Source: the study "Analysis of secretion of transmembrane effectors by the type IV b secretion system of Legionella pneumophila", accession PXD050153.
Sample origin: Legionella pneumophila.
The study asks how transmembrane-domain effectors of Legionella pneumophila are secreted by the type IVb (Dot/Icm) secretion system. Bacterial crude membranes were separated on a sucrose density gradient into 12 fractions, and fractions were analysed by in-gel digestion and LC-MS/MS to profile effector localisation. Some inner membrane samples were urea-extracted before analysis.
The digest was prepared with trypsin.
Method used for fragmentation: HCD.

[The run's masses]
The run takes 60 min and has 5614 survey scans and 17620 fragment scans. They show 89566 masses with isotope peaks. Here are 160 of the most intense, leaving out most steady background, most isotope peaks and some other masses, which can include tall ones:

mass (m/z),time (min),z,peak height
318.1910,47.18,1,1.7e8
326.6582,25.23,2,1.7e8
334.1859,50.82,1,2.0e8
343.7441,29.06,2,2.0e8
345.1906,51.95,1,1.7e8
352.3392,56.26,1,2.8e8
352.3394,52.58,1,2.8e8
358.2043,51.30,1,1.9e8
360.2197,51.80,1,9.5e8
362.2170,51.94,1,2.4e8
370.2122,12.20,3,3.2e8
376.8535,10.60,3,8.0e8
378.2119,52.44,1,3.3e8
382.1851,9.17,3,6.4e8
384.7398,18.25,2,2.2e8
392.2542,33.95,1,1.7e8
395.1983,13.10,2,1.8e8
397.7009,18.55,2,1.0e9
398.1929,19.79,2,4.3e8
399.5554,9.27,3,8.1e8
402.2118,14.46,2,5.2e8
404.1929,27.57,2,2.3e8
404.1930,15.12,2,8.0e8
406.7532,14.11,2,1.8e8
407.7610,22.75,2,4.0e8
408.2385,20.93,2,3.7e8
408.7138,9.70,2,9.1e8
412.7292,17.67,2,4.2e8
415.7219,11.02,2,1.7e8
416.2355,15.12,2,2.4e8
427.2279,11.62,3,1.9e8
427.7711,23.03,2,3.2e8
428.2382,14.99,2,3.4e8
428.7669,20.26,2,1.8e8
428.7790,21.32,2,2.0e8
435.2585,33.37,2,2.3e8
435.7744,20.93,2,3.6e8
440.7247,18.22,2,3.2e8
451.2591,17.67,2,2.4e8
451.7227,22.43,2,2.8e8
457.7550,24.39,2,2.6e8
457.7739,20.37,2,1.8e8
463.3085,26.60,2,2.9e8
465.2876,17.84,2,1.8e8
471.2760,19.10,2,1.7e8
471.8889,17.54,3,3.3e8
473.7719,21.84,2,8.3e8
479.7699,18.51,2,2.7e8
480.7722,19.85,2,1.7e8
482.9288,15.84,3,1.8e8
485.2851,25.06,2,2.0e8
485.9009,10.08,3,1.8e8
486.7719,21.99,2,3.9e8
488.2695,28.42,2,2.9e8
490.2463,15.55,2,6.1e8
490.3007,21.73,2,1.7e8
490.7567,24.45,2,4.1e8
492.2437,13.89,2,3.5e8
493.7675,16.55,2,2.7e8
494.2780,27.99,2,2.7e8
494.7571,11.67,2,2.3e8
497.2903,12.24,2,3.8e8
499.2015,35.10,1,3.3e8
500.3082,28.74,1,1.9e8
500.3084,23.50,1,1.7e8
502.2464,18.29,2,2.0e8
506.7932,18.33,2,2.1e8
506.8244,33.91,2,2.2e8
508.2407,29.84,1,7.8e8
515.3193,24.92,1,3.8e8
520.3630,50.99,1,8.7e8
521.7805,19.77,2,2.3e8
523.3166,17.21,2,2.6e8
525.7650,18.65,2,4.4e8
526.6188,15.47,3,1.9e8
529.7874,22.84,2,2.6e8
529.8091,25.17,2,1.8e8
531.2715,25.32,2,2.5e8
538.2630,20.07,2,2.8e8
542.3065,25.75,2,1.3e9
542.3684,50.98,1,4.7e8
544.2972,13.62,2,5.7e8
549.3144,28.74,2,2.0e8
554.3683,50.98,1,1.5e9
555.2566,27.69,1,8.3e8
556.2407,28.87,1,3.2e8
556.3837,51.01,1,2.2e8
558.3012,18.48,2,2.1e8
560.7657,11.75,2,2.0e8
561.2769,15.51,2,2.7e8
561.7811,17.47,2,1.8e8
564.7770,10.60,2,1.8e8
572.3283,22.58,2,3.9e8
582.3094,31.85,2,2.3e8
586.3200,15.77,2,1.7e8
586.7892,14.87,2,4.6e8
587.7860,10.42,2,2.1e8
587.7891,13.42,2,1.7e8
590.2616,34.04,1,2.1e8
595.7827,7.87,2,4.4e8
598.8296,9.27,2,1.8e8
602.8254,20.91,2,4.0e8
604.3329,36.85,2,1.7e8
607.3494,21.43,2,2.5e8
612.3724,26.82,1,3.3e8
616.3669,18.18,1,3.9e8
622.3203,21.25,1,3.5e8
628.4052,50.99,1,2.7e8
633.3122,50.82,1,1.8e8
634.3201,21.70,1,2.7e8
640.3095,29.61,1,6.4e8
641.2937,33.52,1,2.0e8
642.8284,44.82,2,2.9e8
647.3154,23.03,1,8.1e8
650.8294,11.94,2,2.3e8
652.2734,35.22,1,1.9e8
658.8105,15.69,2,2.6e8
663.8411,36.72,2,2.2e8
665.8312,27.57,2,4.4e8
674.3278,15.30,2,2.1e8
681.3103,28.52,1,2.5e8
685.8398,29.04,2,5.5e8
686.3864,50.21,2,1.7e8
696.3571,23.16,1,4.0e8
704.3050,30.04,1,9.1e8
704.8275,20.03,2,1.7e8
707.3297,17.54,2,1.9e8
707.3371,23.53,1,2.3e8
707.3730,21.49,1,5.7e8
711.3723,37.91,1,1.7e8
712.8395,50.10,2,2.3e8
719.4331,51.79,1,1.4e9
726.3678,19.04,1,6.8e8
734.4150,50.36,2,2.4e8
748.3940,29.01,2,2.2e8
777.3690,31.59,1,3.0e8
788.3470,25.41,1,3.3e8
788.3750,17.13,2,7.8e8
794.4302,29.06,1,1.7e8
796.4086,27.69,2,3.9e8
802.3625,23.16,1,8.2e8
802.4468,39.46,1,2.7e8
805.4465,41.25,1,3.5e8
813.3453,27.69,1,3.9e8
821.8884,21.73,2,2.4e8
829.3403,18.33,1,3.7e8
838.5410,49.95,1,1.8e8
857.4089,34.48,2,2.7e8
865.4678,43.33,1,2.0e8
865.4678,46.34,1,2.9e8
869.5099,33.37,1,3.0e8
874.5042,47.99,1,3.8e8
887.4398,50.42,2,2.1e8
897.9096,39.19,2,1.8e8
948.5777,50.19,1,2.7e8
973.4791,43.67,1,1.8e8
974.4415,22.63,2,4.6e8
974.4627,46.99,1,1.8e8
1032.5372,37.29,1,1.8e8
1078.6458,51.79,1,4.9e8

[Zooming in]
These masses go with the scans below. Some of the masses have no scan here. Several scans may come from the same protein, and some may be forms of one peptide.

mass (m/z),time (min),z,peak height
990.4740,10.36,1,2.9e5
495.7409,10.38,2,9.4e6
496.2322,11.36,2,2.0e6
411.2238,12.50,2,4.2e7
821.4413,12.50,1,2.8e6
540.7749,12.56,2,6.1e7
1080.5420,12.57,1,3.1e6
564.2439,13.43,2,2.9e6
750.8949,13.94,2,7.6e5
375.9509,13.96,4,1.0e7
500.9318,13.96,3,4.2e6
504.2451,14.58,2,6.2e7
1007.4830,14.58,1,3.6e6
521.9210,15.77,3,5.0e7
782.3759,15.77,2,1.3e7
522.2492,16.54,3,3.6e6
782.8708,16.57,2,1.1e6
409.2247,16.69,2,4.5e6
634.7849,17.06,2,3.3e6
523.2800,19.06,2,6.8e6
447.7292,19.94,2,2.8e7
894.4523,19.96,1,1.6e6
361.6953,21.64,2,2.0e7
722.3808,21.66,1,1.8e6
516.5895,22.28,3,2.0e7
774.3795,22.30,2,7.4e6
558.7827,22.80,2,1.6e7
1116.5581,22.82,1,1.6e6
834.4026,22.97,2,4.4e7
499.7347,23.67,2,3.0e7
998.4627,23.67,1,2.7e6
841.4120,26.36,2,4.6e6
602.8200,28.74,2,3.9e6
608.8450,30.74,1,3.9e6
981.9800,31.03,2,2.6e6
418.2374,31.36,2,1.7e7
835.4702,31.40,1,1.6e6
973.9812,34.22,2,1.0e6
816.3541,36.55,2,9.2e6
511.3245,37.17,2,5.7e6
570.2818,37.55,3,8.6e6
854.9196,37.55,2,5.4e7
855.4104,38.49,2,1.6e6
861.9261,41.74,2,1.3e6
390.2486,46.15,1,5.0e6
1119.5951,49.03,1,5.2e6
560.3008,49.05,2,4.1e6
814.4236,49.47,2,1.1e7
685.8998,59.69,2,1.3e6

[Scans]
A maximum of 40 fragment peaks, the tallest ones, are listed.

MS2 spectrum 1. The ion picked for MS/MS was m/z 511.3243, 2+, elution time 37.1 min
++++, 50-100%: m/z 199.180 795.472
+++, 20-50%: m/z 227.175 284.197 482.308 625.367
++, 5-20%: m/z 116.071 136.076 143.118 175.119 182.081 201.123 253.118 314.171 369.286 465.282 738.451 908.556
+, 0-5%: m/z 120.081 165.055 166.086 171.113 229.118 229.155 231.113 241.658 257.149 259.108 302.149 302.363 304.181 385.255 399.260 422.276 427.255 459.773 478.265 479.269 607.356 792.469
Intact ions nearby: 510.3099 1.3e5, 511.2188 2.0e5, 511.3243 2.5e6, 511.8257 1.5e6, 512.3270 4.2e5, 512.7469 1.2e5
Hits:
1. LLGIE[Methyl]PPLR, probability 0.90
From: NADH-quinone oxidoreductase subunit D (nuoD, Q5ZRU1)
Labelled peaks: internal LG-CO 143.118, internal LG 171.113, y1 175.119, a2 199.180, b2 227.175, internal IE[Methyl]-CO 229.155, y4^2+ 241.658, internal IE[Methyl] 257.149, b3 284.197, y5-H2O^2+ 304.181, internal GIE[Methyl] 314.171, y3 385.255, internal LGIE[Methyl] 427.255, y4-NH3 465.282, y4 482.308, y5-H2O 607.356, y5 625.367, y6 738.451, y7 795.472, y8 908.556

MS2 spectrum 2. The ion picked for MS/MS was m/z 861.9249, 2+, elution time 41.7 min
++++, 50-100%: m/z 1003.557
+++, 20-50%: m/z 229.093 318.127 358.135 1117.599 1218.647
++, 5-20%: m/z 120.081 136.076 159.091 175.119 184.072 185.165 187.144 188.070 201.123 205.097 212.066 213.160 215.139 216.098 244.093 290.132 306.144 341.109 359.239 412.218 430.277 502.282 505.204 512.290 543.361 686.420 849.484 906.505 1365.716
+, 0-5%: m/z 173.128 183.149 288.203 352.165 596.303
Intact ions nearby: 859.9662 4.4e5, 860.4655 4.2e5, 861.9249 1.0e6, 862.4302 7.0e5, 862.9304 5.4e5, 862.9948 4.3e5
Hits:
1. NNEFTNPGYE[Methyl]LAALR, probability 0.90
From: Helix-turn-helix domain-containing protein (JBJ86_03145, A0AAN5SZX5)
Labelled peaks: Imm-F 120.081, Imm-Y 136.076, y1 175.119, b2-NH3 212.066, internal TN 216.098, b2 229.093, internal NE 244.093, y2 288.203, b3-NH3 341.109, b3 358.135, y3 359.239, y4 430.277, y9^2+ 502.282, b4 505.204, y5 543.361, y6 686.420, y7 849.484, y8 906.505, y9 1003.557, y10 1117.599, y11 1218.647, y12 1365.716

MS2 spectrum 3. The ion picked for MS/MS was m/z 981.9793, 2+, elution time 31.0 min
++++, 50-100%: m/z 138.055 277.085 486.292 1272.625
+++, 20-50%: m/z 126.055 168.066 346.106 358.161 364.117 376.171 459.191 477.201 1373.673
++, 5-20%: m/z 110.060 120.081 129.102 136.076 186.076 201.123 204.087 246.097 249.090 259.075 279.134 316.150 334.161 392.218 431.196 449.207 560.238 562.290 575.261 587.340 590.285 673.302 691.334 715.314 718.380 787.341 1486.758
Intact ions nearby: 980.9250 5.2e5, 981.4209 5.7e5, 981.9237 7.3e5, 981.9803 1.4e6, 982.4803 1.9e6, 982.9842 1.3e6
Hits:
1. M[Oxidation]ESLLTPNNTQMTPLEK, probability 0.99
From: Helix-turn-helix domain-containing protein (JBJ86_03145, A0AAN5SZX5)
Labelled peaks: y1-H2O 129.102, internal SL 201.123, a2 249.090, b2-H2O 259.075, b2 277.085, b3-H2O 346.106, b3 364.117, a4 449.207, b4-H2O 459.191, b4 477.201, y4 486.292, a5 562.290, y5 587.340, b5 590.285, b6 691.334, y6 718.380, y11 1272.625, y12 1373.673, y13 1486.758

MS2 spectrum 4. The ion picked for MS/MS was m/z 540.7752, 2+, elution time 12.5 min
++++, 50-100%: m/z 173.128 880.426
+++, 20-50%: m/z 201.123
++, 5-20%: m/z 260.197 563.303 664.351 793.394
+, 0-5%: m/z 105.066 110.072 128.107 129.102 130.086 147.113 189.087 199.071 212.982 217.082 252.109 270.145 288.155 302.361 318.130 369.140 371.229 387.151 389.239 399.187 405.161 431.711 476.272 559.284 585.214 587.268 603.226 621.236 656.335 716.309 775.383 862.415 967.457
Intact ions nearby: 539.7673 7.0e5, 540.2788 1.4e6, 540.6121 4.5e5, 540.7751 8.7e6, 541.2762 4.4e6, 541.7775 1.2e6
Hits:
1. SISETSSEIK, probability 0.99
From: Helix-turn-helix domain-containing protein (JBJ86_03145, A0AAN5SZX5)
Labelled peaks: y1-H2O 129.102, y1-NH3 130.086, y1 147.113, a2 173.128, internal TS 189.087, internal SE-H2O 199.071, b2 201.123, internal SE 217.082, y2 260.197, b3-H2O 270.145, b3 288.155, internal SET 318.130, y3-H2O 371.229, y3 389.239, b4-H2O 399.187, internal SETS 405.161, y8-H2O^2+ 431.711, y4 476.272, y5 563.303, b6-H2O 587.268, y6 664.351, y7-H2O 775.383, y7 793.394, y8-H2O 862.415, y8 880.426

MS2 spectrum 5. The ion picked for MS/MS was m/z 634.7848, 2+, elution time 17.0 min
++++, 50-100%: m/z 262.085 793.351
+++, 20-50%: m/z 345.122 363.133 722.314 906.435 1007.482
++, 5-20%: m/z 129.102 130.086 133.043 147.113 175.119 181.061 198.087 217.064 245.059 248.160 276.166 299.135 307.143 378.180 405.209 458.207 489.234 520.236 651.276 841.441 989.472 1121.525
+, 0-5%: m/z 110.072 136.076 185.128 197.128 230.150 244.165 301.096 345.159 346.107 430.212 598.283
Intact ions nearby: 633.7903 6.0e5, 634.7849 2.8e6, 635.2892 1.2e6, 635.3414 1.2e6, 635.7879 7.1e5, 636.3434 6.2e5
Hits:
1. M[Oxidation]NTIAAMDETR, probability 0.99
From: Helix-turn-helix domain-containing protein (JBJ86_03145, A0AAN5SZX5)
Labelled peaks: y1 175.119, internal IA 185.128, b2-CH4SO 198.087, b2-NH3 245.059, b2 262.085, y2 276.166, b3-CH4SO 299.135, b3-H2O 345.122, b3-NH3 346.107, b3 363.133, y3 405.209, b4-H2O 458.207, y4 520.236, y5 651.276, y6 722.314, y7 793.351, y8 906.435, y9-H2O 989.472, y9 1007.482, y10 1121.525

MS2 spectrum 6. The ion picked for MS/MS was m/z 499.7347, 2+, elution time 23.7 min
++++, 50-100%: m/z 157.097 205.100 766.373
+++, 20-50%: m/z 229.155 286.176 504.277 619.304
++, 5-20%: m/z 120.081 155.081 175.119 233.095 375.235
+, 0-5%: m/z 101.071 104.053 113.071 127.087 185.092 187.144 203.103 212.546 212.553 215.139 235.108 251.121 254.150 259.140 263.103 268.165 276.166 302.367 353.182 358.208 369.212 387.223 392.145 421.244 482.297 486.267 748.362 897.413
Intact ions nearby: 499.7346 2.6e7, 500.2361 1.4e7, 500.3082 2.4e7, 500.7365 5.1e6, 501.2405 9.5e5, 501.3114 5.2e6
Hits:
1. TMFDEVTR, probability 0.99
From: NADH-quinone oxidoreductase subunit D (nuoD, Q5ZRU1)
Labelled peaks: Imm-M 104.053, Imm-F 120.081, y1 175.119, a2 205.100, b2 233.095, internal FD-CO 235.108, y2-NH3 259.140, internal FD 263.103, y2 276.166, y3-NH3 358.208, y3 375.235, internal FDE 392.145, y4-H2O 486.267, y4 504.277, y5 619.304, y6-H2O 748.362, y6 766.373, y7 897.413

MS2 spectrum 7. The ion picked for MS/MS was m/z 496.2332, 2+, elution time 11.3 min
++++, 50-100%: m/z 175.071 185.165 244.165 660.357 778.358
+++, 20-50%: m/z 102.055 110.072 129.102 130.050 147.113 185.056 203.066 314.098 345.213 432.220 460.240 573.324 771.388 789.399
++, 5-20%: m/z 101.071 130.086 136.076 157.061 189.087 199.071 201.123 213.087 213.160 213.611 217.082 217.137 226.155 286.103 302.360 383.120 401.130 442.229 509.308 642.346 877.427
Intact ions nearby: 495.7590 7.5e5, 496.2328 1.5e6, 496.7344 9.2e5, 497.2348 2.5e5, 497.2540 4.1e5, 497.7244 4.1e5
Hits:
1. DSQ[Deamidated]SIDTPK, probability 0.99
From: Helix-turn-helix domain-containing protein (JBJ86_03145, A0AAN5SZX5)
Labelled peaks: y1-H2O 129.102, y1-NH3 130.086, y1 147.113, a2 175.071, b2-H2O 185.056, internal SQ[Deamidated]-CO 189.087, internal SQ[Deamidated]-H2O 199.071, internal SI 201.123, b2 203.066, internal SQ[Deamidated] 217.082, y2-H2O 226.155, y2 244.165, b3-H2O 314.098, y3 345.213, b4-H2O 401.130, y4-H2O 442.229, y4 460.240, y5 573.324, y6-H2O 642.346, y6 660.357, y7-H2O 771.388, y7 789.399

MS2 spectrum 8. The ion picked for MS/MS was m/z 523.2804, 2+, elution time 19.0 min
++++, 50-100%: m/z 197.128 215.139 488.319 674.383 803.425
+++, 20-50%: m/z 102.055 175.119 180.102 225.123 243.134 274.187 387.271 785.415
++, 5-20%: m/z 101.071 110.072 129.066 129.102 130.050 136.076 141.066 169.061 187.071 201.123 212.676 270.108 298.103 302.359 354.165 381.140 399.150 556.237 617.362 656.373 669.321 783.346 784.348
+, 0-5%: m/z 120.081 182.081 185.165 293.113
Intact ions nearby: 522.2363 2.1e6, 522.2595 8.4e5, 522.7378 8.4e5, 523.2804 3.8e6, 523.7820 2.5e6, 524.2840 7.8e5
Hits:
1. ELEGETIVR, probability 0.99
From: NADH-quinone oxidoreductase subunit D (nuoD, Q5ZRU1)
Labelled peaks: a1 102.055, internal EG-H2O 169.061, y1 175.119, internal EG 187.071, a2 215.139, b2-H2O 225.123, b2 243.134, y2 274.187, b3-H2O 354.165, y3 387.271, y4 488.319, y5 617.362, y6-H2O 656.373, y6 674.383, y7-H2O 785.415, y7 803.425

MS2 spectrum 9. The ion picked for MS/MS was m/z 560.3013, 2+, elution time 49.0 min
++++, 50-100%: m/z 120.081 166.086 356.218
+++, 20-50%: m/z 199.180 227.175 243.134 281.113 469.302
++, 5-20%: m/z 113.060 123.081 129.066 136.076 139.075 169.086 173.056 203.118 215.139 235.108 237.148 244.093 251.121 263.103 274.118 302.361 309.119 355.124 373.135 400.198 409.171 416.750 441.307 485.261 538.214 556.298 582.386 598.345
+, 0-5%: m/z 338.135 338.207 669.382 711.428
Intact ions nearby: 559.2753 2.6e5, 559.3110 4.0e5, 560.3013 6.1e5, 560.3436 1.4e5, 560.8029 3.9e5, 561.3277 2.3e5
Hits:
1. IIELIEAGDF, probability 0.99
From: Helix-turn-helix domain-containing protein (JBJ86_03145, A0AAN5SZX5)
Labelled peaks: Imm-F 120.081, internal AG 129.066, y1 166.086, internal GD 173.056, a2 199.180, internal IE-CO 215.139, b2 227.175, internal IE 243.134, internal AGD 244.093, y2-H2O 263.103, y2 281.113, y3 338.135, b3-H2O 338.207, b3 356.218, internal EAGD 373.135, y4 409.171, a4 441.307, b4 469.302, internal ELIE 485.261, y5 538.214, b5 582.386, b6 711.428

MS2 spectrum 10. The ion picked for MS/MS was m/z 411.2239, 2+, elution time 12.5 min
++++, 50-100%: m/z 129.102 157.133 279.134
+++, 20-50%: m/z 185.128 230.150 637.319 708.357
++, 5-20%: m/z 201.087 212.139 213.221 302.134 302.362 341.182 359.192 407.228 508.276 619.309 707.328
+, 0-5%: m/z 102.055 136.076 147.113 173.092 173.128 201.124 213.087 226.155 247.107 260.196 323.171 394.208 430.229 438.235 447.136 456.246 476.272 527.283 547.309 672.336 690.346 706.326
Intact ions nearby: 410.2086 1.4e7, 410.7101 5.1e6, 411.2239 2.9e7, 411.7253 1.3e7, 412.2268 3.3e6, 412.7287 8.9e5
Hits:
1. LAETKPY, probability 0.99
From: NADH-quinone oxidoreductase subunit D (nuoD, Q5ZRU1)
Labelled peaks: Imm-E 102.055, Imm-Y 136.076, a2 157.133, internal AE-CO 173.092, b2 185.128, internal AE 201.087, internal TK-H2O 212.139, internal KP 226.155, internal TK 230.150, y2 279.134, internal AET 302.134, internal ETK-H2O 341.182, internal ETK 359.192, y3 407.228, internal AETK 430.229, internal ETKP 456.246, y4 508.276, y5-H2O 619.309, y5 637.319, y6-H2O 690.346, y6 708.357

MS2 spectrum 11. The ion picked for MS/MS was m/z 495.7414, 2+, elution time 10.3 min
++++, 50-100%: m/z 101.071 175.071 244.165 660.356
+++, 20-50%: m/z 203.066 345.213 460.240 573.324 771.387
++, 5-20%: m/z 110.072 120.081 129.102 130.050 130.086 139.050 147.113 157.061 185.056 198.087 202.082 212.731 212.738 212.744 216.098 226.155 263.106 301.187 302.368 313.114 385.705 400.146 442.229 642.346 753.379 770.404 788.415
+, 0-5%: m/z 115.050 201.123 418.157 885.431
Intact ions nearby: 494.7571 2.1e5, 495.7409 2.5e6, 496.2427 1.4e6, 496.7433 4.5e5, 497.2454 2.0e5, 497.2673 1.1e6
Against scan 7, the neutral mass is about 0.98 Da lighter. The peaks in common include that scan's b2, y1, y2, y3, y4, y5 and y6. Shifted by that mass: scan 7's y7 to 788.415.
Hits:
1. DSQSIDTPK, probability 0.99
From: Helix-turn-helix domain-containing protein (JBJ86_03145, A0AAN5SZX5)
Labelled peaks: Imm-Q 101.071, y1-H2O 129.102, y1-NH3 130.086, y1 147.113, a2 175.071, b2-H2O 185.056, internal SQ-H2O 198.087, internal SI 201.123, b2 203.066, internal SQ 216.098, y2-H2O 226.155, y2 244.165, b3-H2O 313.114, y3 345.213, y7-H2O^2+ 385.705, b4-H2O 400.146, b4 418.157, y4-H2O 442.229, y4 460.240, y5 573.324, y6-H2O 642.346, y6 660.356, y7-H2O 770.404, y7-NH3 771.387, y7 788.415

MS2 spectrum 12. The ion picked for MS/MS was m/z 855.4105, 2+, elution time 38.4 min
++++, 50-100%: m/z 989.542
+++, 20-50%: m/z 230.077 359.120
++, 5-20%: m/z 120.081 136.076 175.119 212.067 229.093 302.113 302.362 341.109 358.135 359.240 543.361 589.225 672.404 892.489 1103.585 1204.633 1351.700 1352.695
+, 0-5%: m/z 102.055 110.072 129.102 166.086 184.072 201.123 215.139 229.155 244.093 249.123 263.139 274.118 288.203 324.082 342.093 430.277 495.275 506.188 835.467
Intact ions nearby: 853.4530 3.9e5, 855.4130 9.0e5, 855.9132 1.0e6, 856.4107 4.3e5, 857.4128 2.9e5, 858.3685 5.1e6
Hits:
1. N[Deamidated]NEFTNPGYELAALR, probability 0.50
2. NN[Deamidated]EFTNPGYELAALR, probability 0.45
These differ only in where the modification sits.
From: Helix-turn-helix domain-containing protein (JBJ86_03145, A0AAN5SZX5)
Labelled peaks, taking the likeliest candidate: Imm-E 102.055, Imm-F 120.081, Imm-Y 136.076, y1 175.119, b2-H2O 212.067, b2 230.077, internal NE 244.093, internal FT 249.123, y2 288.203, b3-H2O 341.109, b3-NH3 342.093, b3 359.120, y3 359.240, y4 430.277, y9^2+ 495.275, b4 506.188, y5 543.361, b5-H2O 589.225, y6 672.404, y7 835.467, y8 892.489, y9 989.542, y10 1103.585, y11 1204.633, y12 1351.700, y12 isotope 1352.695

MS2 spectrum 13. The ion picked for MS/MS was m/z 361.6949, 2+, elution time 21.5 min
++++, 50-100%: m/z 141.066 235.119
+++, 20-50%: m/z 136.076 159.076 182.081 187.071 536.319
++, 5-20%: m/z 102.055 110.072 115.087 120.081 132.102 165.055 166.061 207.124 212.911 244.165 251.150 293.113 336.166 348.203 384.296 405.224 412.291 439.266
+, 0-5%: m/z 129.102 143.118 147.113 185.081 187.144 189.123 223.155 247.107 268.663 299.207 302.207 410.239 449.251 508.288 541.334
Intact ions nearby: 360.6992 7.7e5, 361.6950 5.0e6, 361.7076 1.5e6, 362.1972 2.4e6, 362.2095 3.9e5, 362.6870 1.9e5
Hits:
1. ADPHIGL, probability 0.98
From: NADH-quinone oxidoreductase subunit D (nuoD, Q5ZRU1)
Labelled peaks: Imm-H 110.072, y1 132.102, a2 159.076, b2 187.071, y2 189.123, y5^2+ 268.663, y3 302.207, internal PHI 348.203, internal PHIG 405.224, y4 439.266, y5 536.319

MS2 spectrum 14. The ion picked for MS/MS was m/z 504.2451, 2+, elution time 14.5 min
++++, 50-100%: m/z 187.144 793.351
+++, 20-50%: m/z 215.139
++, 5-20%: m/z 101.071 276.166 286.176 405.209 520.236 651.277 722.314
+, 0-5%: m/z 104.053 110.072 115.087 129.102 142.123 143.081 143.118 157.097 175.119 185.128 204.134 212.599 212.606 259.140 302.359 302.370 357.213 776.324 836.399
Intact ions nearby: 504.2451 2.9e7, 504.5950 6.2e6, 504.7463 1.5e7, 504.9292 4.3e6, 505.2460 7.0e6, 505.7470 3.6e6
Relative to scan 5, this peptide measures about 261.08 Da lighter. The peaks in common include scan 5's y1, y2, y3, y4, y5, y6 and y7.
Hits:
1. TIAAMDETR, probability 0.99
From: Helix-turn-helix domain-containing protein (JBJ86_03145, A0AAN5SZX5)
Labelled peaks: Imm-M 104.053, internal AA-CO 115.087, internal AA 143.081, y1 175.119, internal IA 185.128, a2 187.144, b2 215.139, y2-NH3 259.140, y2 276.166, b3 286.176, b4 357.213, y3 405.209, y4 520.236, y5 651.277, y6 722.314, y7-NH3 776.324, y7 793.351

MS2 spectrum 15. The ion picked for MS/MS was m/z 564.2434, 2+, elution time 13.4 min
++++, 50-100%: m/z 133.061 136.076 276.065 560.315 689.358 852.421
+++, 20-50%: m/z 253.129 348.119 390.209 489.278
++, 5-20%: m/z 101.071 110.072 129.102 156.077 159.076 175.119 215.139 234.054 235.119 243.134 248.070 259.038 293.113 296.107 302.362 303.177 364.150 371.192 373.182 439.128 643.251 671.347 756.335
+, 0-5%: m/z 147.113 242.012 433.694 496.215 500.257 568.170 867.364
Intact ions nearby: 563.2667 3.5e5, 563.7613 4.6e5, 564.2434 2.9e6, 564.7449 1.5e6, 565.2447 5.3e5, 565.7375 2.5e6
Hits:
1. DC[Carbamidomethyl]YEAVSGAR, probability 0.99
From: NADH-quinone oxidoreductase subunit D (nuoD, Q5ZRU1)
Labelled peaks: Imm-Y 136.076, y1 175.119, a2 248.070, b2 276.065, internal YE 293.113, y3 303.177, internal YEA 364.150, y4-NH3 373.182, y4 390.209, b3 439.128, y5 489.278, y6 560.315, b4 568.170, y7-H2O 671.347, y7 689.358, y8 852.421

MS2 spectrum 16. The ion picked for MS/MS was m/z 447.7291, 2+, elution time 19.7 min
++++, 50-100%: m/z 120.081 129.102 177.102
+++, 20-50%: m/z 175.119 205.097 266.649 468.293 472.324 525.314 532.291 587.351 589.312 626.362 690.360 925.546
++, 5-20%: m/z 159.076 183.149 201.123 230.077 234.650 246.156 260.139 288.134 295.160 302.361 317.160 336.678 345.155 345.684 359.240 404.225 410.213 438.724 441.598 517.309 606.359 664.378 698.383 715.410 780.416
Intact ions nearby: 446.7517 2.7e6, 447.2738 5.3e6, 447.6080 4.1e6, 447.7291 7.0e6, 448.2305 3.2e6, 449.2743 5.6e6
Hits:
1. GFTGPM[Oxidation]LR, probability 0.98
From: NADH-quinone oxidoreductase subunit D (nuoD, Q5ZRU1)
Labelled peaks: Imm-F 120.081, internal TG 159.076, y1 175.119, a2 177.102, b2 205.097, y4-CH4SO^2+ 234.650, y4^2+ 266.649, b3-H2O 288.134, y5^2+ 295.160, y6-H2O^2+ 336.678, b4-H2O 345.155, y6^2+ 345.684, y7-H2O^2+ 410.213, prec-H2O^2+ 438.724, y4-CH4SO 468.293, y5-CH4SO 525.314, y4 532.291, y5 589.312, y6-CH4SO 626.362, y6 690.360

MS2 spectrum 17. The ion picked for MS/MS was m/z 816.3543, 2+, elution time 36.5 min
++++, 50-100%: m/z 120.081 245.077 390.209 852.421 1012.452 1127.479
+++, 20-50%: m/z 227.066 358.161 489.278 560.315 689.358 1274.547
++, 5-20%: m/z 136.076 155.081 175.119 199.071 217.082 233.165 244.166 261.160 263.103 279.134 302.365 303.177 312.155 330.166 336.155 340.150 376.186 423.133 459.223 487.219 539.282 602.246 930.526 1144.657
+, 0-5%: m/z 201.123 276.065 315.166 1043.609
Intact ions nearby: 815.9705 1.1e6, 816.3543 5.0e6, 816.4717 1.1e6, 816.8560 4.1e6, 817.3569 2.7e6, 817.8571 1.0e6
Relative to scan 15, the neutral mass is about 504.22 Da heavier. Recurring here: scan 15's y1, y3, y4, y5, y6, y7 and y8.
Hits:
1. EDLFDC[Carbamidomethyl]YEAVSGAR, probability 0.99
From: NADH-quinone oxidoreductase subunit D (nuoD, Q5ZRU1)
Labelled peaks: Imm-F 120.081, Imm-Y 136.076, y1 175.119, a2 217.082, b2-H2O 227.066, internal LF-CO 233.165, b2 245.077, internal LF 261.160, internal FD 263.103, internal DC[Carbamidomethyl] 276.065, y3 303.177, internal AVSG 315.166, a3 330.166, b3-H2O 340.150, b3 358.161, internal DLF 376.186, y4 390.209, internal FDC[Carbamidomethyl] 423.133, b4-H2O 487.219, y5 489.278, y6 560.315, b5-H2O 602.246, y7 689.358, y8 852.421, y9 1012.452, y10 1127.479, y11 1274.547

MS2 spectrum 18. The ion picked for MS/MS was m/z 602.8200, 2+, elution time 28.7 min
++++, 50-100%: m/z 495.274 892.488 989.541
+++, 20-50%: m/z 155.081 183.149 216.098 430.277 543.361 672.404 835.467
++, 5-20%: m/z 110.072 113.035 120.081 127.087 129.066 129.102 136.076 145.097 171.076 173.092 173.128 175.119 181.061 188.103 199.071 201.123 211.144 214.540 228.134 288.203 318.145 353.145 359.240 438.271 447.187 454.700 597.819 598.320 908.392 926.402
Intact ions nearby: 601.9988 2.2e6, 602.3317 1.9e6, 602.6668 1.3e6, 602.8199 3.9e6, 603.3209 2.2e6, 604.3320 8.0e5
Compared with scan 2, the neutral mass is about 518.21 Da lighter. Recurring here: scan 2's y1, y2, y3, y4 and y5.
Hits:
1. TNPGYELAALR, probability 0.99
From: Helix-turn-helix domain-containing protein (JBJ86_03145, A0AAN5SZX5)
Labelled peaks: internal PG-CO 127.087, Imm-Y 136.076, internal PG 155.081, y1 175.119, a2 188.103, b2-NH3 199.071, b2 216.098, y2 288.203, internal PGY 318.145, b4-NH3 353.145, y3 359.240, y4 430.277, internal PGYE 447.187, y9^2+ 495.274, y5 543.361, y6 672.404, y7 835.467, y8 892.488, y9 989.541

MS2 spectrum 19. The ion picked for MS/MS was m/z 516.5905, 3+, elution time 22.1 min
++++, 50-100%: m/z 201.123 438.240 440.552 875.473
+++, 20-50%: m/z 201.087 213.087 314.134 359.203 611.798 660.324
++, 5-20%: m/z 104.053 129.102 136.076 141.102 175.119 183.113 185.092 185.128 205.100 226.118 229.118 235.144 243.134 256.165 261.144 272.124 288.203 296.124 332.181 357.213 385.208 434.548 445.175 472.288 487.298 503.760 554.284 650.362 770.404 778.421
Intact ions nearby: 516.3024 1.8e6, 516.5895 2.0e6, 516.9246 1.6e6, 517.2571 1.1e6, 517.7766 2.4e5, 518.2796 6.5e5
Hits:
1. DLPDTMPQYKPSR, probability 0.99
From: NADH-quinone oxidoreductase subunit D (nuoD, Q5ZRU1)
Labelled peaks: Imm-M 104.053, Imm-Y 136.076, y1 175.119, internal PS 185.092, a2 201.123, internal PD 213.087, internal PQ 226.118, b2 229.118, internal PDT-H2O 296.124, internal PDT 314.134, y3 359.203, y7^2+ 438.240, y11^3+ 440.552, internal PDTM 445.175, y4 487.298, y8^2+ 503.760, y9^2+ 554.284, y10^2+ 611.798, y5 650.362, y11^2+ 660.324, y6 778.421, y7 875.473

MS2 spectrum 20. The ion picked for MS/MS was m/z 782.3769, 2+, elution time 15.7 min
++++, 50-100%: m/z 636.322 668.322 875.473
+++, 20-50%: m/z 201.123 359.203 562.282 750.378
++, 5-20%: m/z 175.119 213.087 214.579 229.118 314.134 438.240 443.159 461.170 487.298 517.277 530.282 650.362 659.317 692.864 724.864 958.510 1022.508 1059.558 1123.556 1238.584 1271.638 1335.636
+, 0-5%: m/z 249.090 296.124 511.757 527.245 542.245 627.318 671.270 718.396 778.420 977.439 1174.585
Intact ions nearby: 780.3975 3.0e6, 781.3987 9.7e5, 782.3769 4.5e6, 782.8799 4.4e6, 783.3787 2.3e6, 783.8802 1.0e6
Against scan 19, this peptide measures about 15.99 Da heavier. Recurring here: scan 19's b2, y1, y3, y4, y5, y6, y7 and y7^2+. Shifted by that mass, divided by the ion's charge: that scan's y8^2+ to 511.757, y9^2+ to 562.282, y11^2+ to 668.322.
Hits:
1. DLPDTM[Oxidation]PQYKPSR, probability 0.99
From: NADH-quinone oxidoreductase subunit D (nuoD, Q5ZRU1)
Labelled peaks: y1 175.119, a2 201.123, internal PD 213.087, b2 229.118, internal TM[Oxidation] 249.090, internal PDT-H2O 296.124, internal PDT 314.134, y3 359.203, y7^2+ 438.240, internal PDTM[Oxidation] 461.170, y4 487.298, y8^2+ 511.757, internal PQYK 517.277, y9-CH4SO^2+ 530.282, b5 542.245, y9^2+ 562.282, y11-CH4SO^2+ 636.322, y5 650.362, y11-H2O^2+ 659.317, y11^2+ 668.322, b6-H2O 671.270, y12-CH4SO^2+ 692.864, y12^2+ 724.864, prec-CH4SO^2+ 750.378, y6 778.420, y7 875.473, y8-CH4SO 958.510, y8 1022.508, y9-CH4SO 1059.558, y9 1123.556, y10-CH4SO 1174.585, y10 1238.584, y11-CH4SO 1271.638, y11 1335.636

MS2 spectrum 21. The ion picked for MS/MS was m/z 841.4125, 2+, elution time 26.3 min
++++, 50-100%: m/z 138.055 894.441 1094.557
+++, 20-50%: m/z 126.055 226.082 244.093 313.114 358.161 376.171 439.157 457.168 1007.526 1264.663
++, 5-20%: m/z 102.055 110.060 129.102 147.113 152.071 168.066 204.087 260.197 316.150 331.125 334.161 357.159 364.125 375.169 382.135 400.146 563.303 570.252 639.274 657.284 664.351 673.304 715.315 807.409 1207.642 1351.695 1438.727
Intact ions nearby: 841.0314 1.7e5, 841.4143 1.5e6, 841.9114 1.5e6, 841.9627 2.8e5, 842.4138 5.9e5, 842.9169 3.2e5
Against scan 4, the neutral mass is about 601.27 Da heavier. The peaks in common include that scan's y1, y2, y5 and y6.
Hits:
1. ENSSGLSISE[Methyl]TSSEIK, probability 0.85
From: Helix-turn-helix domain-containing protein (JBJ86_03145, A0AAN5SZX5)
Labelled peaks: a1 102.055, y1-H2O 129.102, y1 147.113, b2-H2O 226.082, b2 244.093, y2 260.197, b3-H2O 313.114, b3 331.125, b4-H2O 400.146, b5-H2O 457.168, y5 563.303, b6-H2O 570.252, b7-H2O 657.284, y6 664.351, y7 807.409, y8 894.441, y9 1007.526, y10 1094.557, y11 1207.642, y12 1264.663, y13 1351.695, y14 1438.727

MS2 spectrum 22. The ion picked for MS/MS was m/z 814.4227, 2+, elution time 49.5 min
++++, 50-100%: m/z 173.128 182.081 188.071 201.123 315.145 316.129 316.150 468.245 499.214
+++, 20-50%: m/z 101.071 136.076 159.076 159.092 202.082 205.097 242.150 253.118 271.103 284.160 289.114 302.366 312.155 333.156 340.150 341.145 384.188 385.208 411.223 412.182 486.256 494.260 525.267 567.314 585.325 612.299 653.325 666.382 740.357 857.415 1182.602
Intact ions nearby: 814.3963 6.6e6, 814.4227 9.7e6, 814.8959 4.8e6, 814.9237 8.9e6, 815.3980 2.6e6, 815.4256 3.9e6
Hits:
1. TVDIGVVSPENALQW, probability 0.99
From: NADH-quinone oxidoreductase subunit D (nuoD, Q5ZRU1)
Labelled peaks: Imm-Q 101.071, Imm-W 159.092, a2 173.128, b2 201.123, y1 205.097, internal LQ 242.150, internal VSP 284.160, y2-H2O 315.145, y2-NH3 316.129, b3 316.150, y2 333.156, internal PEN 341.145, internal VDIG 385.208, b4-H2O 411.223, internal PENA 412.182, b5-H2O 468.245, b5 486.256, internal PENAL 525.267, b6-H2O 567.314, b6 585.325, internal PENALQ 653.325, b7-H2O 666.382, y7 857.415, b12 1182.602

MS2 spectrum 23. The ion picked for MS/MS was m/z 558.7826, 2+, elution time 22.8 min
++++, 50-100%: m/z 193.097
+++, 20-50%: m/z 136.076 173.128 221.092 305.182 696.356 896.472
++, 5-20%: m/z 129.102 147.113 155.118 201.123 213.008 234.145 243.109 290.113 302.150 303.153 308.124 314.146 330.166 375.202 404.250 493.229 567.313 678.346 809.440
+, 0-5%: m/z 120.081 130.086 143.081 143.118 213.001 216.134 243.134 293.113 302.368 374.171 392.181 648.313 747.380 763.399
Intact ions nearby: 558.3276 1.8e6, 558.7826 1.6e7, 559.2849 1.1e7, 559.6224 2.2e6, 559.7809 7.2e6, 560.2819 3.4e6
Hits:
1. GYSIEYVASK, probability 0.99
From: Helix-turn-helix domain-containing protein (JBJ86_03145, A0AAN5SZX5)
Labelled peaks: y1-H2O 129.102, y1-NH3 130.086, Imm-Y 136.076, y1 147.113, internal SI-CO 173.128, a2 193.097, internal SI 201.123, y2-H2O 216.134, b2 221.092, y2 234.145, internal IE 243.134, b3-H2O 290.113, internal EY 293.113, y3 305.182, b3 308.124, internal SIE 330.166, internal EYV-H2O 374.171, internal EYV 392.181, y4 404.250, internal YSIE 493.229, y5 567.313, y6-H2O 678.346, y6 696.356, y7 809.440, y8 896.472

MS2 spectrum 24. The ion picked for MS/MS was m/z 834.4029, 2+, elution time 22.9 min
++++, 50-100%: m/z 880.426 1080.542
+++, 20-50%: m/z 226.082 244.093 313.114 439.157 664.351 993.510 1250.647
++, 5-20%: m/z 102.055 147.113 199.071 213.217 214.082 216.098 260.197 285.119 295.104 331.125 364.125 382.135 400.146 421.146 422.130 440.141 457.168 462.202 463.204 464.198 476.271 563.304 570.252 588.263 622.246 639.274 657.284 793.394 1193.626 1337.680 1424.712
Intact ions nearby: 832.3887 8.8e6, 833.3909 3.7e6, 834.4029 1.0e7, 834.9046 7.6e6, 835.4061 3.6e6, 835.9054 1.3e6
Against scan 21, this peptide measures about 14.02 Da lighter. Shared peaks include that scan's b2, b3, y1, y2, y5 and y6. Shifted by that mass: scan 21's y7 to 793.394, y8 to 880.426, y9 to 993.510, y10 to 1080.542, y11 to 1193.626.
Hits:
1. ENSSGLSISETSSEIK, probability 0.99
From: Helix-turn-helix domain-containing protein (JBJ86_03145, A0AAN5SZX5)
Labelled peaks: a1 102.055, y1 147.113, a2 216.098, b2-H2O 226.082, b2 244.093, y2 260.197, b3-H2O 313.114, b3 331.125, b4-H2O 400.146, b5-H2O 457.168, y4 476.271, y5 563.304, b6-H2O 570.252, b6 588.263, b7-H2O 657.284, y6 664.351, y7 793.394, y8 880.426, y9 993.510, y10 1080.542, y11 1193.626, y12 1250.647, y13 1337.680, y14 1424.712

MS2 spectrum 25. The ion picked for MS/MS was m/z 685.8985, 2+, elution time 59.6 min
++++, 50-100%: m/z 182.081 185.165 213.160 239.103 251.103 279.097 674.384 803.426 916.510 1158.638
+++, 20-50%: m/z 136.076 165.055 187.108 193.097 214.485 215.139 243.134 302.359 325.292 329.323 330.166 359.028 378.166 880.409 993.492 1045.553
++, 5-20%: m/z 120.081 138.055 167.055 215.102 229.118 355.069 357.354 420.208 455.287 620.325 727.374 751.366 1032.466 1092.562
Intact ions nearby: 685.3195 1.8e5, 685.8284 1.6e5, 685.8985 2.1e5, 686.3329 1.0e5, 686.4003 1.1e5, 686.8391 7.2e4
Hits:
1. LVLELEGETIVR, probability 0.90
From: NADH-quinone oxidoreductase subunit D (nuoD, Q5ZRU1)
Labelled peaks: a2 185.165, b2 213.160, b4 455.287, y6 674.384, y7 803.426, y8 916.510, y9 1045.553, y10 1158.638
Probably mixed in: DYVIEMSLSEGK/2 at m/z 685.83, with b2 279.097, b3 378.166, y4 420.208, y6 620.325, y7 751.366, y8 880.409, y9 993.492, y10 1092.562

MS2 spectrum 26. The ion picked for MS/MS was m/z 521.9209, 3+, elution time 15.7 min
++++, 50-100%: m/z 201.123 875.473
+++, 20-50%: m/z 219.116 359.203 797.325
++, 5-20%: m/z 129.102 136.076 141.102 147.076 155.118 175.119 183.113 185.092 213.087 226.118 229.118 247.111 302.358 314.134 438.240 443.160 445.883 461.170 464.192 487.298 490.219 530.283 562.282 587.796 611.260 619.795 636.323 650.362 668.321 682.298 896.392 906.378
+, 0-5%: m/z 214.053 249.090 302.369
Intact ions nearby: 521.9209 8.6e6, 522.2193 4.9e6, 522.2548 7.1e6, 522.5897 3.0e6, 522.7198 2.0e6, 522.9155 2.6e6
Same neutral mass as scan 20, in a different charge state and at about the same time. Recurring here: that scan's y1, y3, y4, y5, y7, y7^2+, y9^2+ and y11^2+.
Hits:
1. DLPDTM[Oxidation]PQYKPSR, probability 0.99
From: NADH-quinone oxidoreductase subunit D (nuoD, Q5ZRU1)
Labelled peaks: Imm-Y 136.076, y1 175.119, internal PS 185.092, a2 201.123, internal PD 213.087, internal PQ 226.118, b2 229.118, internal TM[Oxidation] 249.090, internal PDT 314.134, y3 359.203, y7^2+ 438.240, y11^3+ 445.883, internal PDTM[Oxidation] 461.170, y4 487.298, y9-CH4SO^2+ 530.283, y9^2+ 562.282, y10-CH4SO^2+ 587.796, y10^2+ 619.795, y11-CH4SO^2+ 636.323, y5 650.362, y11^2+ 668.321, y7 875.473

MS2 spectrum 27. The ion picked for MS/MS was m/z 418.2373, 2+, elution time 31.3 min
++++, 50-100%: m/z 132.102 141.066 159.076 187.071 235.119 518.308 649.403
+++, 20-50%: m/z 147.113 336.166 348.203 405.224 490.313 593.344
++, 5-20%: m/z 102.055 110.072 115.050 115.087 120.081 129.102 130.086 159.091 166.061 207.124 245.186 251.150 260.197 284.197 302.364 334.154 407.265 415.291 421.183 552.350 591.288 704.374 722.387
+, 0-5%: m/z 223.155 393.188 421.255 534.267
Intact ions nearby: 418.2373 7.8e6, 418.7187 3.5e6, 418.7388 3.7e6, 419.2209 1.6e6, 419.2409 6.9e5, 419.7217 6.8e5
Relative to scan 13, the neutral mass is about 113.08 Da heavier. Recurring here: scan 13's b2 and y1. Moved by the same mass: scan 13's y3 to 415.291 (y4 here), y4 to 552.350 (y5 here), y5 to 649.403 (y6 here).
Hits:
1. ADPHIGLL, probability 0.99
From: NADH-quinone oxidoreductase subunit D (nuoD, Q5ZRU1)
Labelled peaks: Imm-H 110.072, y1 132.102, a2 159.076, b2 187.071, y2 245.186, y3-H2O 284.197, internal PHI 348.203, a4 393.188, internal PHIG 405.224, y4 415.291, b4 421.183, internal HIGL 421.255, internal PHIGL 518.308, b5 534.267, y5 552.350, b6 591.288, y6 649.403, b7 704.374

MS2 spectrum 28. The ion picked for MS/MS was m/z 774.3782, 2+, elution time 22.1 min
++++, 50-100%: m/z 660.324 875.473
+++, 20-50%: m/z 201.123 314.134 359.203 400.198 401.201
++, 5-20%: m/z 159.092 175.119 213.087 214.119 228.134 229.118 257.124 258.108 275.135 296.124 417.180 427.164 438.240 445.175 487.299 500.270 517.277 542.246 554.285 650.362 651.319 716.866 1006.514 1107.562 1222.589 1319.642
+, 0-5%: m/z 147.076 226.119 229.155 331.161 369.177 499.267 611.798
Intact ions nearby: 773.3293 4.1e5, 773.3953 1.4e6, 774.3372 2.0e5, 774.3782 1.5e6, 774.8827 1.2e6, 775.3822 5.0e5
The same neutral mass as scan 19, at another charge and at about the same time. Shared peaks include that scan's y3, y4, y5, y7, y7^2+, y9^2+, y10^2+ and y11^2+.
Hits:
1. DLPDTMPQYKPSR, probability 0.99
From: NADH-quinone oxidoreductase subunit D (nuoD, Q5ZRU1)
Labelled peaks: y1 175.119, a2 201.123, internal PD 213.087, internal PQ 226.119, b2 229.118, internal PDT-H2O 296.124, internal PDT 314.134, y3 359.203, y7^2+ 438.240, internal PDTM 445.175, y4 487.299, internal PQYK 517.277, b5 542.246, y9^2+ 554.285, y10^2+ 611.798, y5 650.362, y11-H2O^2+ 651.319, y11^2+ 660.324, y12^2+ 716.866, y7 875.473, y8 1006.514, y9 1107.562, y10 1222.589, y11 1319.642

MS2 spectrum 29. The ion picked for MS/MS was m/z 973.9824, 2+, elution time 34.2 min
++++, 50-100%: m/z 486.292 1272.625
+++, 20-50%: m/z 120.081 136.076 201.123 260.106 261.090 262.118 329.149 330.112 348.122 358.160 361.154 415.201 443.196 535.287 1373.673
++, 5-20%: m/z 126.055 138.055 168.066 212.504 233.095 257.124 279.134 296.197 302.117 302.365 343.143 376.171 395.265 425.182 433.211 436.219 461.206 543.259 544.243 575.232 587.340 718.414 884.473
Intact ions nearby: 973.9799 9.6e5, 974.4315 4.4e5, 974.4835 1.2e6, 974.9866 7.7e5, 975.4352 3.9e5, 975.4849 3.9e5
Relative to scan 3, this peptide measures about 15.99 Da lighter. The peaks in common include scan 3's y4, y5, y11 and y12. Shifted by that mass: scan 3's b2 to 261.090, b3 to 348.122, b4 to 461.206.
Hits:
1. MESLLTPNNTQMTPLEK, probability 0.90
From: Helix-turn-helix domain-containing protein (JBJ86_03145, A0AAN5SZX5)
Labelled peaks: a2 233.095, b2 261.090, b3-H2O 330.112, internal TQM-H2O 343.143, b3 348.122, internal TQM 361.154, a4 433.211, b4-H2O 443.196, b4 461.206, y4 486.292, y5 587.340, y11 1272.625, y12 1373.673

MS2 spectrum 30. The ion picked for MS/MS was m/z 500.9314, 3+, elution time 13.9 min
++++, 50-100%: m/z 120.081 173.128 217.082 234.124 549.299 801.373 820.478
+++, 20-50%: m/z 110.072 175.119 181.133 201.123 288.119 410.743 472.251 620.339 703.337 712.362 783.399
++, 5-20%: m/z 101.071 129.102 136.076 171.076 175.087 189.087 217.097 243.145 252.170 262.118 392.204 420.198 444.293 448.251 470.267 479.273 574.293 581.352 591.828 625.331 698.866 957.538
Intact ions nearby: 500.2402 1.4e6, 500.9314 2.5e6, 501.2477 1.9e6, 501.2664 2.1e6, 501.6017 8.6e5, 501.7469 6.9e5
Hits:
1. NFGPQHPAAHGVLR, probability 0.99
From: NADH-quinone oxidoreductase subunit D (nuoD, Q5ZRU1)
Labelled peaks: Imm-Q 101.071, Imm-H 110.072, Imm-F 120.081, y1 175.119, a2 234.124, b2 262.118, y8^2+ 410.743, internal GPQH 420.198, y4 444.293, y9^2+ 479.273, y5 581.352, y11^2+ 591.828, y12^2+ 620.339, y8 820.478, y9 957.538

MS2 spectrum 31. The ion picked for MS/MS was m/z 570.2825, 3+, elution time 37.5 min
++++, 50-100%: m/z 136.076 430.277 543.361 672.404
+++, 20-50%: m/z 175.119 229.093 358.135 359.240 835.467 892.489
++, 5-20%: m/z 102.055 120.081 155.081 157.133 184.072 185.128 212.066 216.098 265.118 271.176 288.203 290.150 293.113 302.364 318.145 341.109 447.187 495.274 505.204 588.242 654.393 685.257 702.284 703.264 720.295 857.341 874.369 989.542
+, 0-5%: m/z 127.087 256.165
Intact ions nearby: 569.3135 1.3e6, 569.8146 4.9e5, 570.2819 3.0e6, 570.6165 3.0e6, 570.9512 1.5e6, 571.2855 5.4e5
Relative to scan 2, this peptide measures about 14.01 Da lighter. Shared peaks include scan 2's b2, b3, b4, y1, y2, y3, y4 and y5. Shifted by that mass, divided by the ion's charge: that scan's y6 to 672.404, y7 to 835.467, y8 to 892.489, y9 to 989.542, y9^2+ to 495.274.
Hits:
1. NNEFTNPGYELAALR, probability 0.99
From: Helix-turn-helix domain-containing protein (JBJ86_03145, A0AAN5SZX5)
Labelled peaks: Imm-E 102.055, Imm-F 120.081, internal PG-CO 127.087, Imm-Y 136.076, internal PG 155.081, internal LA-CO 157.133, y1 175.119, internal LA 185.128, b2-NH3 212.066, internal TN 216.098, b2 229.093, internal LAA 256.165, internal YE-CO 265.118, y2-NH3 271.176, y2 288.203, internal YE 293.113, internal PGY 318.145, b3-NH3 341.109, b3 358.135, y3 359.240, y4 430.277, internal PGYE 447.187, y9^2+ 495.274, b4 505.204, y5 543.361, b5-H2O 588.242, y6-H2O 654.393, y6 672.404, b6-H2O 702.284, b6-NH3 703.264, b6 720.295, y7 835.467, b8-NH3 857.341, b8 874.369, y8 892.489, y9 989.542

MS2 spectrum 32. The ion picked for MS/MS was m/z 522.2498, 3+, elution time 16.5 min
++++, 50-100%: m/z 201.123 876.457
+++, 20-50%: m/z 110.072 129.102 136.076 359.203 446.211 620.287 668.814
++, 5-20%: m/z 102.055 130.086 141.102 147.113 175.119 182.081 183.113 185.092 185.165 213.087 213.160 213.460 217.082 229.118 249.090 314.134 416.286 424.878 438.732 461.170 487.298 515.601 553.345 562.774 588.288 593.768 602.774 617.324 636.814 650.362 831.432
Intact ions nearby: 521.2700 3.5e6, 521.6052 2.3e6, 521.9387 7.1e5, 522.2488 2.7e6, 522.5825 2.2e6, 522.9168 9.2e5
Compared with scan 26, this peptide measures about 0.99 Da heavier. Recurring here: scan 26's b2, y1, y3, y4 and y5. Moved by the same mass, divided by the ion's charge: scan 26's y7 to 876.457, y7^2+ to 438.732, y9^2+ to 562.774, y10^2+ to 620.287, y11^2+ to 668.814.
Hits:
1. DLPDTM[Oxidation]PQ[Deamidated]YKPSR, probability 0.98
From: NADH-quinone oxidoreductase subunit D (nuoD, Q5ZRU1)
Labelled peaks: Imm-Y 136.076, y1 175.119, internal PS 185.092, a2 201.123, internal PD 213.087, internal DT 217.082, b2 229.118, internal TM[Oxidation] 249.090, internal PDT 314.134, y3 359.203, y7^2+ 438.732, y11^3+ 446.211, internal PDTM[Oxidation] 461.170, y4 487.298, y9^2+ 562.774, y10-CH4SO^2+ 588.288, y10^2+ 620.287, y11-CH4SO^2+ 636.814, y5 650.362, y11^2+ 668.814, y7 876.457

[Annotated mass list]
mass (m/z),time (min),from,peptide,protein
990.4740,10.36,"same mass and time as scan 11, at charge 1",DSQSIDTPK,Helix-turn-helix domain-containing protein (A0AAN5SZX5)
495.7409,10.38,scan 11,DSQSIDTPK,Helix-turn-helix domain-containing protein (A0AAN5SZX5)
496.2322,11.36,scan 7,DSQ[Deamidated]SIDTPK,Helix-turn-helix domain-containing protein (A0AAN5SZX5)
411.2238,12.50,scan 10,LAETKPY,nuoD
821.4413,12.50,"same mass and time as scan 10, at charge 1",LAETKPY,nuoD
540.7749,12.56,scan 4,SISETSSEIK,Helix-turn-helix domain-containing protein (A0AAN5SZX5)
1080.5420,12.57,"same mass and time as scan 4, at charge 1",SISETSSEIK,Helix-turn-helix domain-containing protein (A0AAN5SZX5)
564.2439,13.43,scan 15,DC[Carbamidomethyl]YEAVSGAR,nuoD
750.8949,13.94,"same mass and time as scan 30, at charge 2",NFGPQHPAAHGVLR,nuoD
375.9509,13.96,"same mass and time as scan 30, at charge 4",NFGPQHPAAHGVLR,nuoD
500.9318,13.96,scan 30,NFGPQHPAAHGVLR,nuoD
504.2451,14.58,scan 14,TIAAMDETR,Helix-turn-helix domain-containing protein (A0AAN5SZX5)
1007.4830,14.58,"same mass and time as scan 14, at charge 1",TIAAMDETR,Helix-turn-helix domain-containing protein (A0AAN5SZX5)
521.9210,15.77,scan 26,DLPDTM[Oxidation]PQYKPSR,nuoD
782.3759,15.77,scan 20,DLPDTM[Oxidation]PQYKPSR,nuoD
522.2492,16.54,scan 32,DLPDTM[Oxidation]PQ[Deamidated]YKPSR,nuoD
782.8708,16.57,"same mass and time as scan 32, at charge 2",DLPDTM[Oxidation]PQ[Deamidated]YKPSR,nuoD
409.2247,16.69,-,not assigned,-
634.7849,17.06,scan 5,M[Oxidation]NTIAAMDETR,Helix-turn-helix domain-containing protein (A0AAN5SZX5)
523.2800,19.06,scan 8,ELEGETIVR,nuoD
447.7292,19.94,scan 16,GFTGPM[Oxidation]LR,nuoD
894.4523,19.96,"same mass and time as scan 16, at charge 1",GFTGPM[Oxidation]LR,nuoD
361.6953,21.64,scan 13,ADPHIGL,nuoD
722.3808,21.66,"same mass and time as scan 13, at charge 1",ADPHIGL,nuoD
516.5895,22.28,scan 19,DLPDTMPQYKPSR,nuoD
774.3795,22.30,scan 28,DLPDTMPQYKPSR,nuoD
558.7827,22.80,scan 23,GYSIEYVASK,Helix-turn-helix domain-containing protein (A0AAN5SZX5)
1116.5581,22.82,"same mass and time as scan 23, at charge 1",GYSIEYVASK,Helix-turn-helix domain-containing protein (A0AAN5SZX5)
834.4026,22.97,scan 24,ENSSGLSISETSSEIK,Helix-turn-helix domain-containing protein (A0AAN5SZX5)
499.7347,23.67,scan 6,TMFDEVTR,nuoD
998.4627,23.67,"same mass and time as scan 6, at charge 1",TMFDEVTR,nuoD
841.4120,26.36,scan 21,ENSSGLSISE[Methyl]TSSEIK,Helix-turn-helix domain-containing protein (A0AAN5SZX5)
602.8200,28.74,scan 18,TNPGYELAALR,Helix-turn-helix domain-containing protein (A0AAN5SZX5)
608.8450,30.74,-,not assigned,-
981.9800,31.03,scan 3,M[Oxidation]ESLLTPNNTQMTPLEK,Helix-turn-helix domain-containing protein (A0AAN5SZX5)
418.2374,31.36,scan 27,ADPHIGLL,nuoD
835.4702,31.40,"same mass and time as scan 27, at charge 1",ADPHIGLL,nuoD
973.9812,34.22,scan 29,MESLLTPNNTQMTPLEK,Helix-turn-helix domain-containing protein (A0AAN5SZX5)
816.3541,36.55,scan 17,EDLFDC[Carbamidomethyl]YEAVSGAR,nuoD
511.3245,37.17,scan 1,LLGIE[Methyl]PPLR,nuoD
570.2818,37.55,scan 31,NNEFTNPGYELAALR,Helix-turn-helix domain-containing protein (A0AAN5SZX5)
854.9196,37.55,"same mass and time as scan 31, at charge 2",NNEFTNPGYELAALR,Helix-turn-helix domain-containing protein (A0AAN5SZX5)
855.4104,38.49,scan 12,N[Deamidated]NEFTNPGYELAALR (site uncertain),Helix-turn-helix domain-containing protein (A0AAN5SZX5)
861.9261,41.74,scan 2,NNEFTNPGYE[Methyl]LAALR,Helix-turn-helix domain-containing protein (A0AAN5SZX5)
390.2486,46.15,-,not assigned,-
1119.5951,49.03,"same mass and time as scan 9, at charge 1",IIELIEAGDF,Helix-turn-helix domain-containing protein (A0AAN5SZX5)
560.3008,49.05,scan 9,IIELIEAGDF,Helix-turn-helix domain-containing protein (A0AAN5SZX5)
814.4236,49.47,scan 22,TVDIGVVSPENALQW,nuoD
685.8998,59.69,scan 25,LVLELEGETIVR,nuoD

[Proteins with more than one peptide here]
- Scans 1, 6, 8, 10, 13, 15, 16, 17, 19, 20, 22, 25, 26, 27, 28, 30 and 32: 13 peptides of NADH-quinone oxidoreductase subunit D (nuoD, Q5ZRU1). These scans cover residues 10-43, 50-56, 85-93, 99-106, 135-148, 162-174 and 224-246 of its 417 residues.
- Scans 2, 3, 4, 5, 7, 9, 11, 12, 14, 18, 21, 23, 24, 29 and 31: 10 peptides of Helix-turn-helix domain-containing protein (JBJ86_03145, A0AAN5SZX5). These scans cover residues 1-26, 30-39, 46-55, 139-163 and 170-186 of its 189 residues.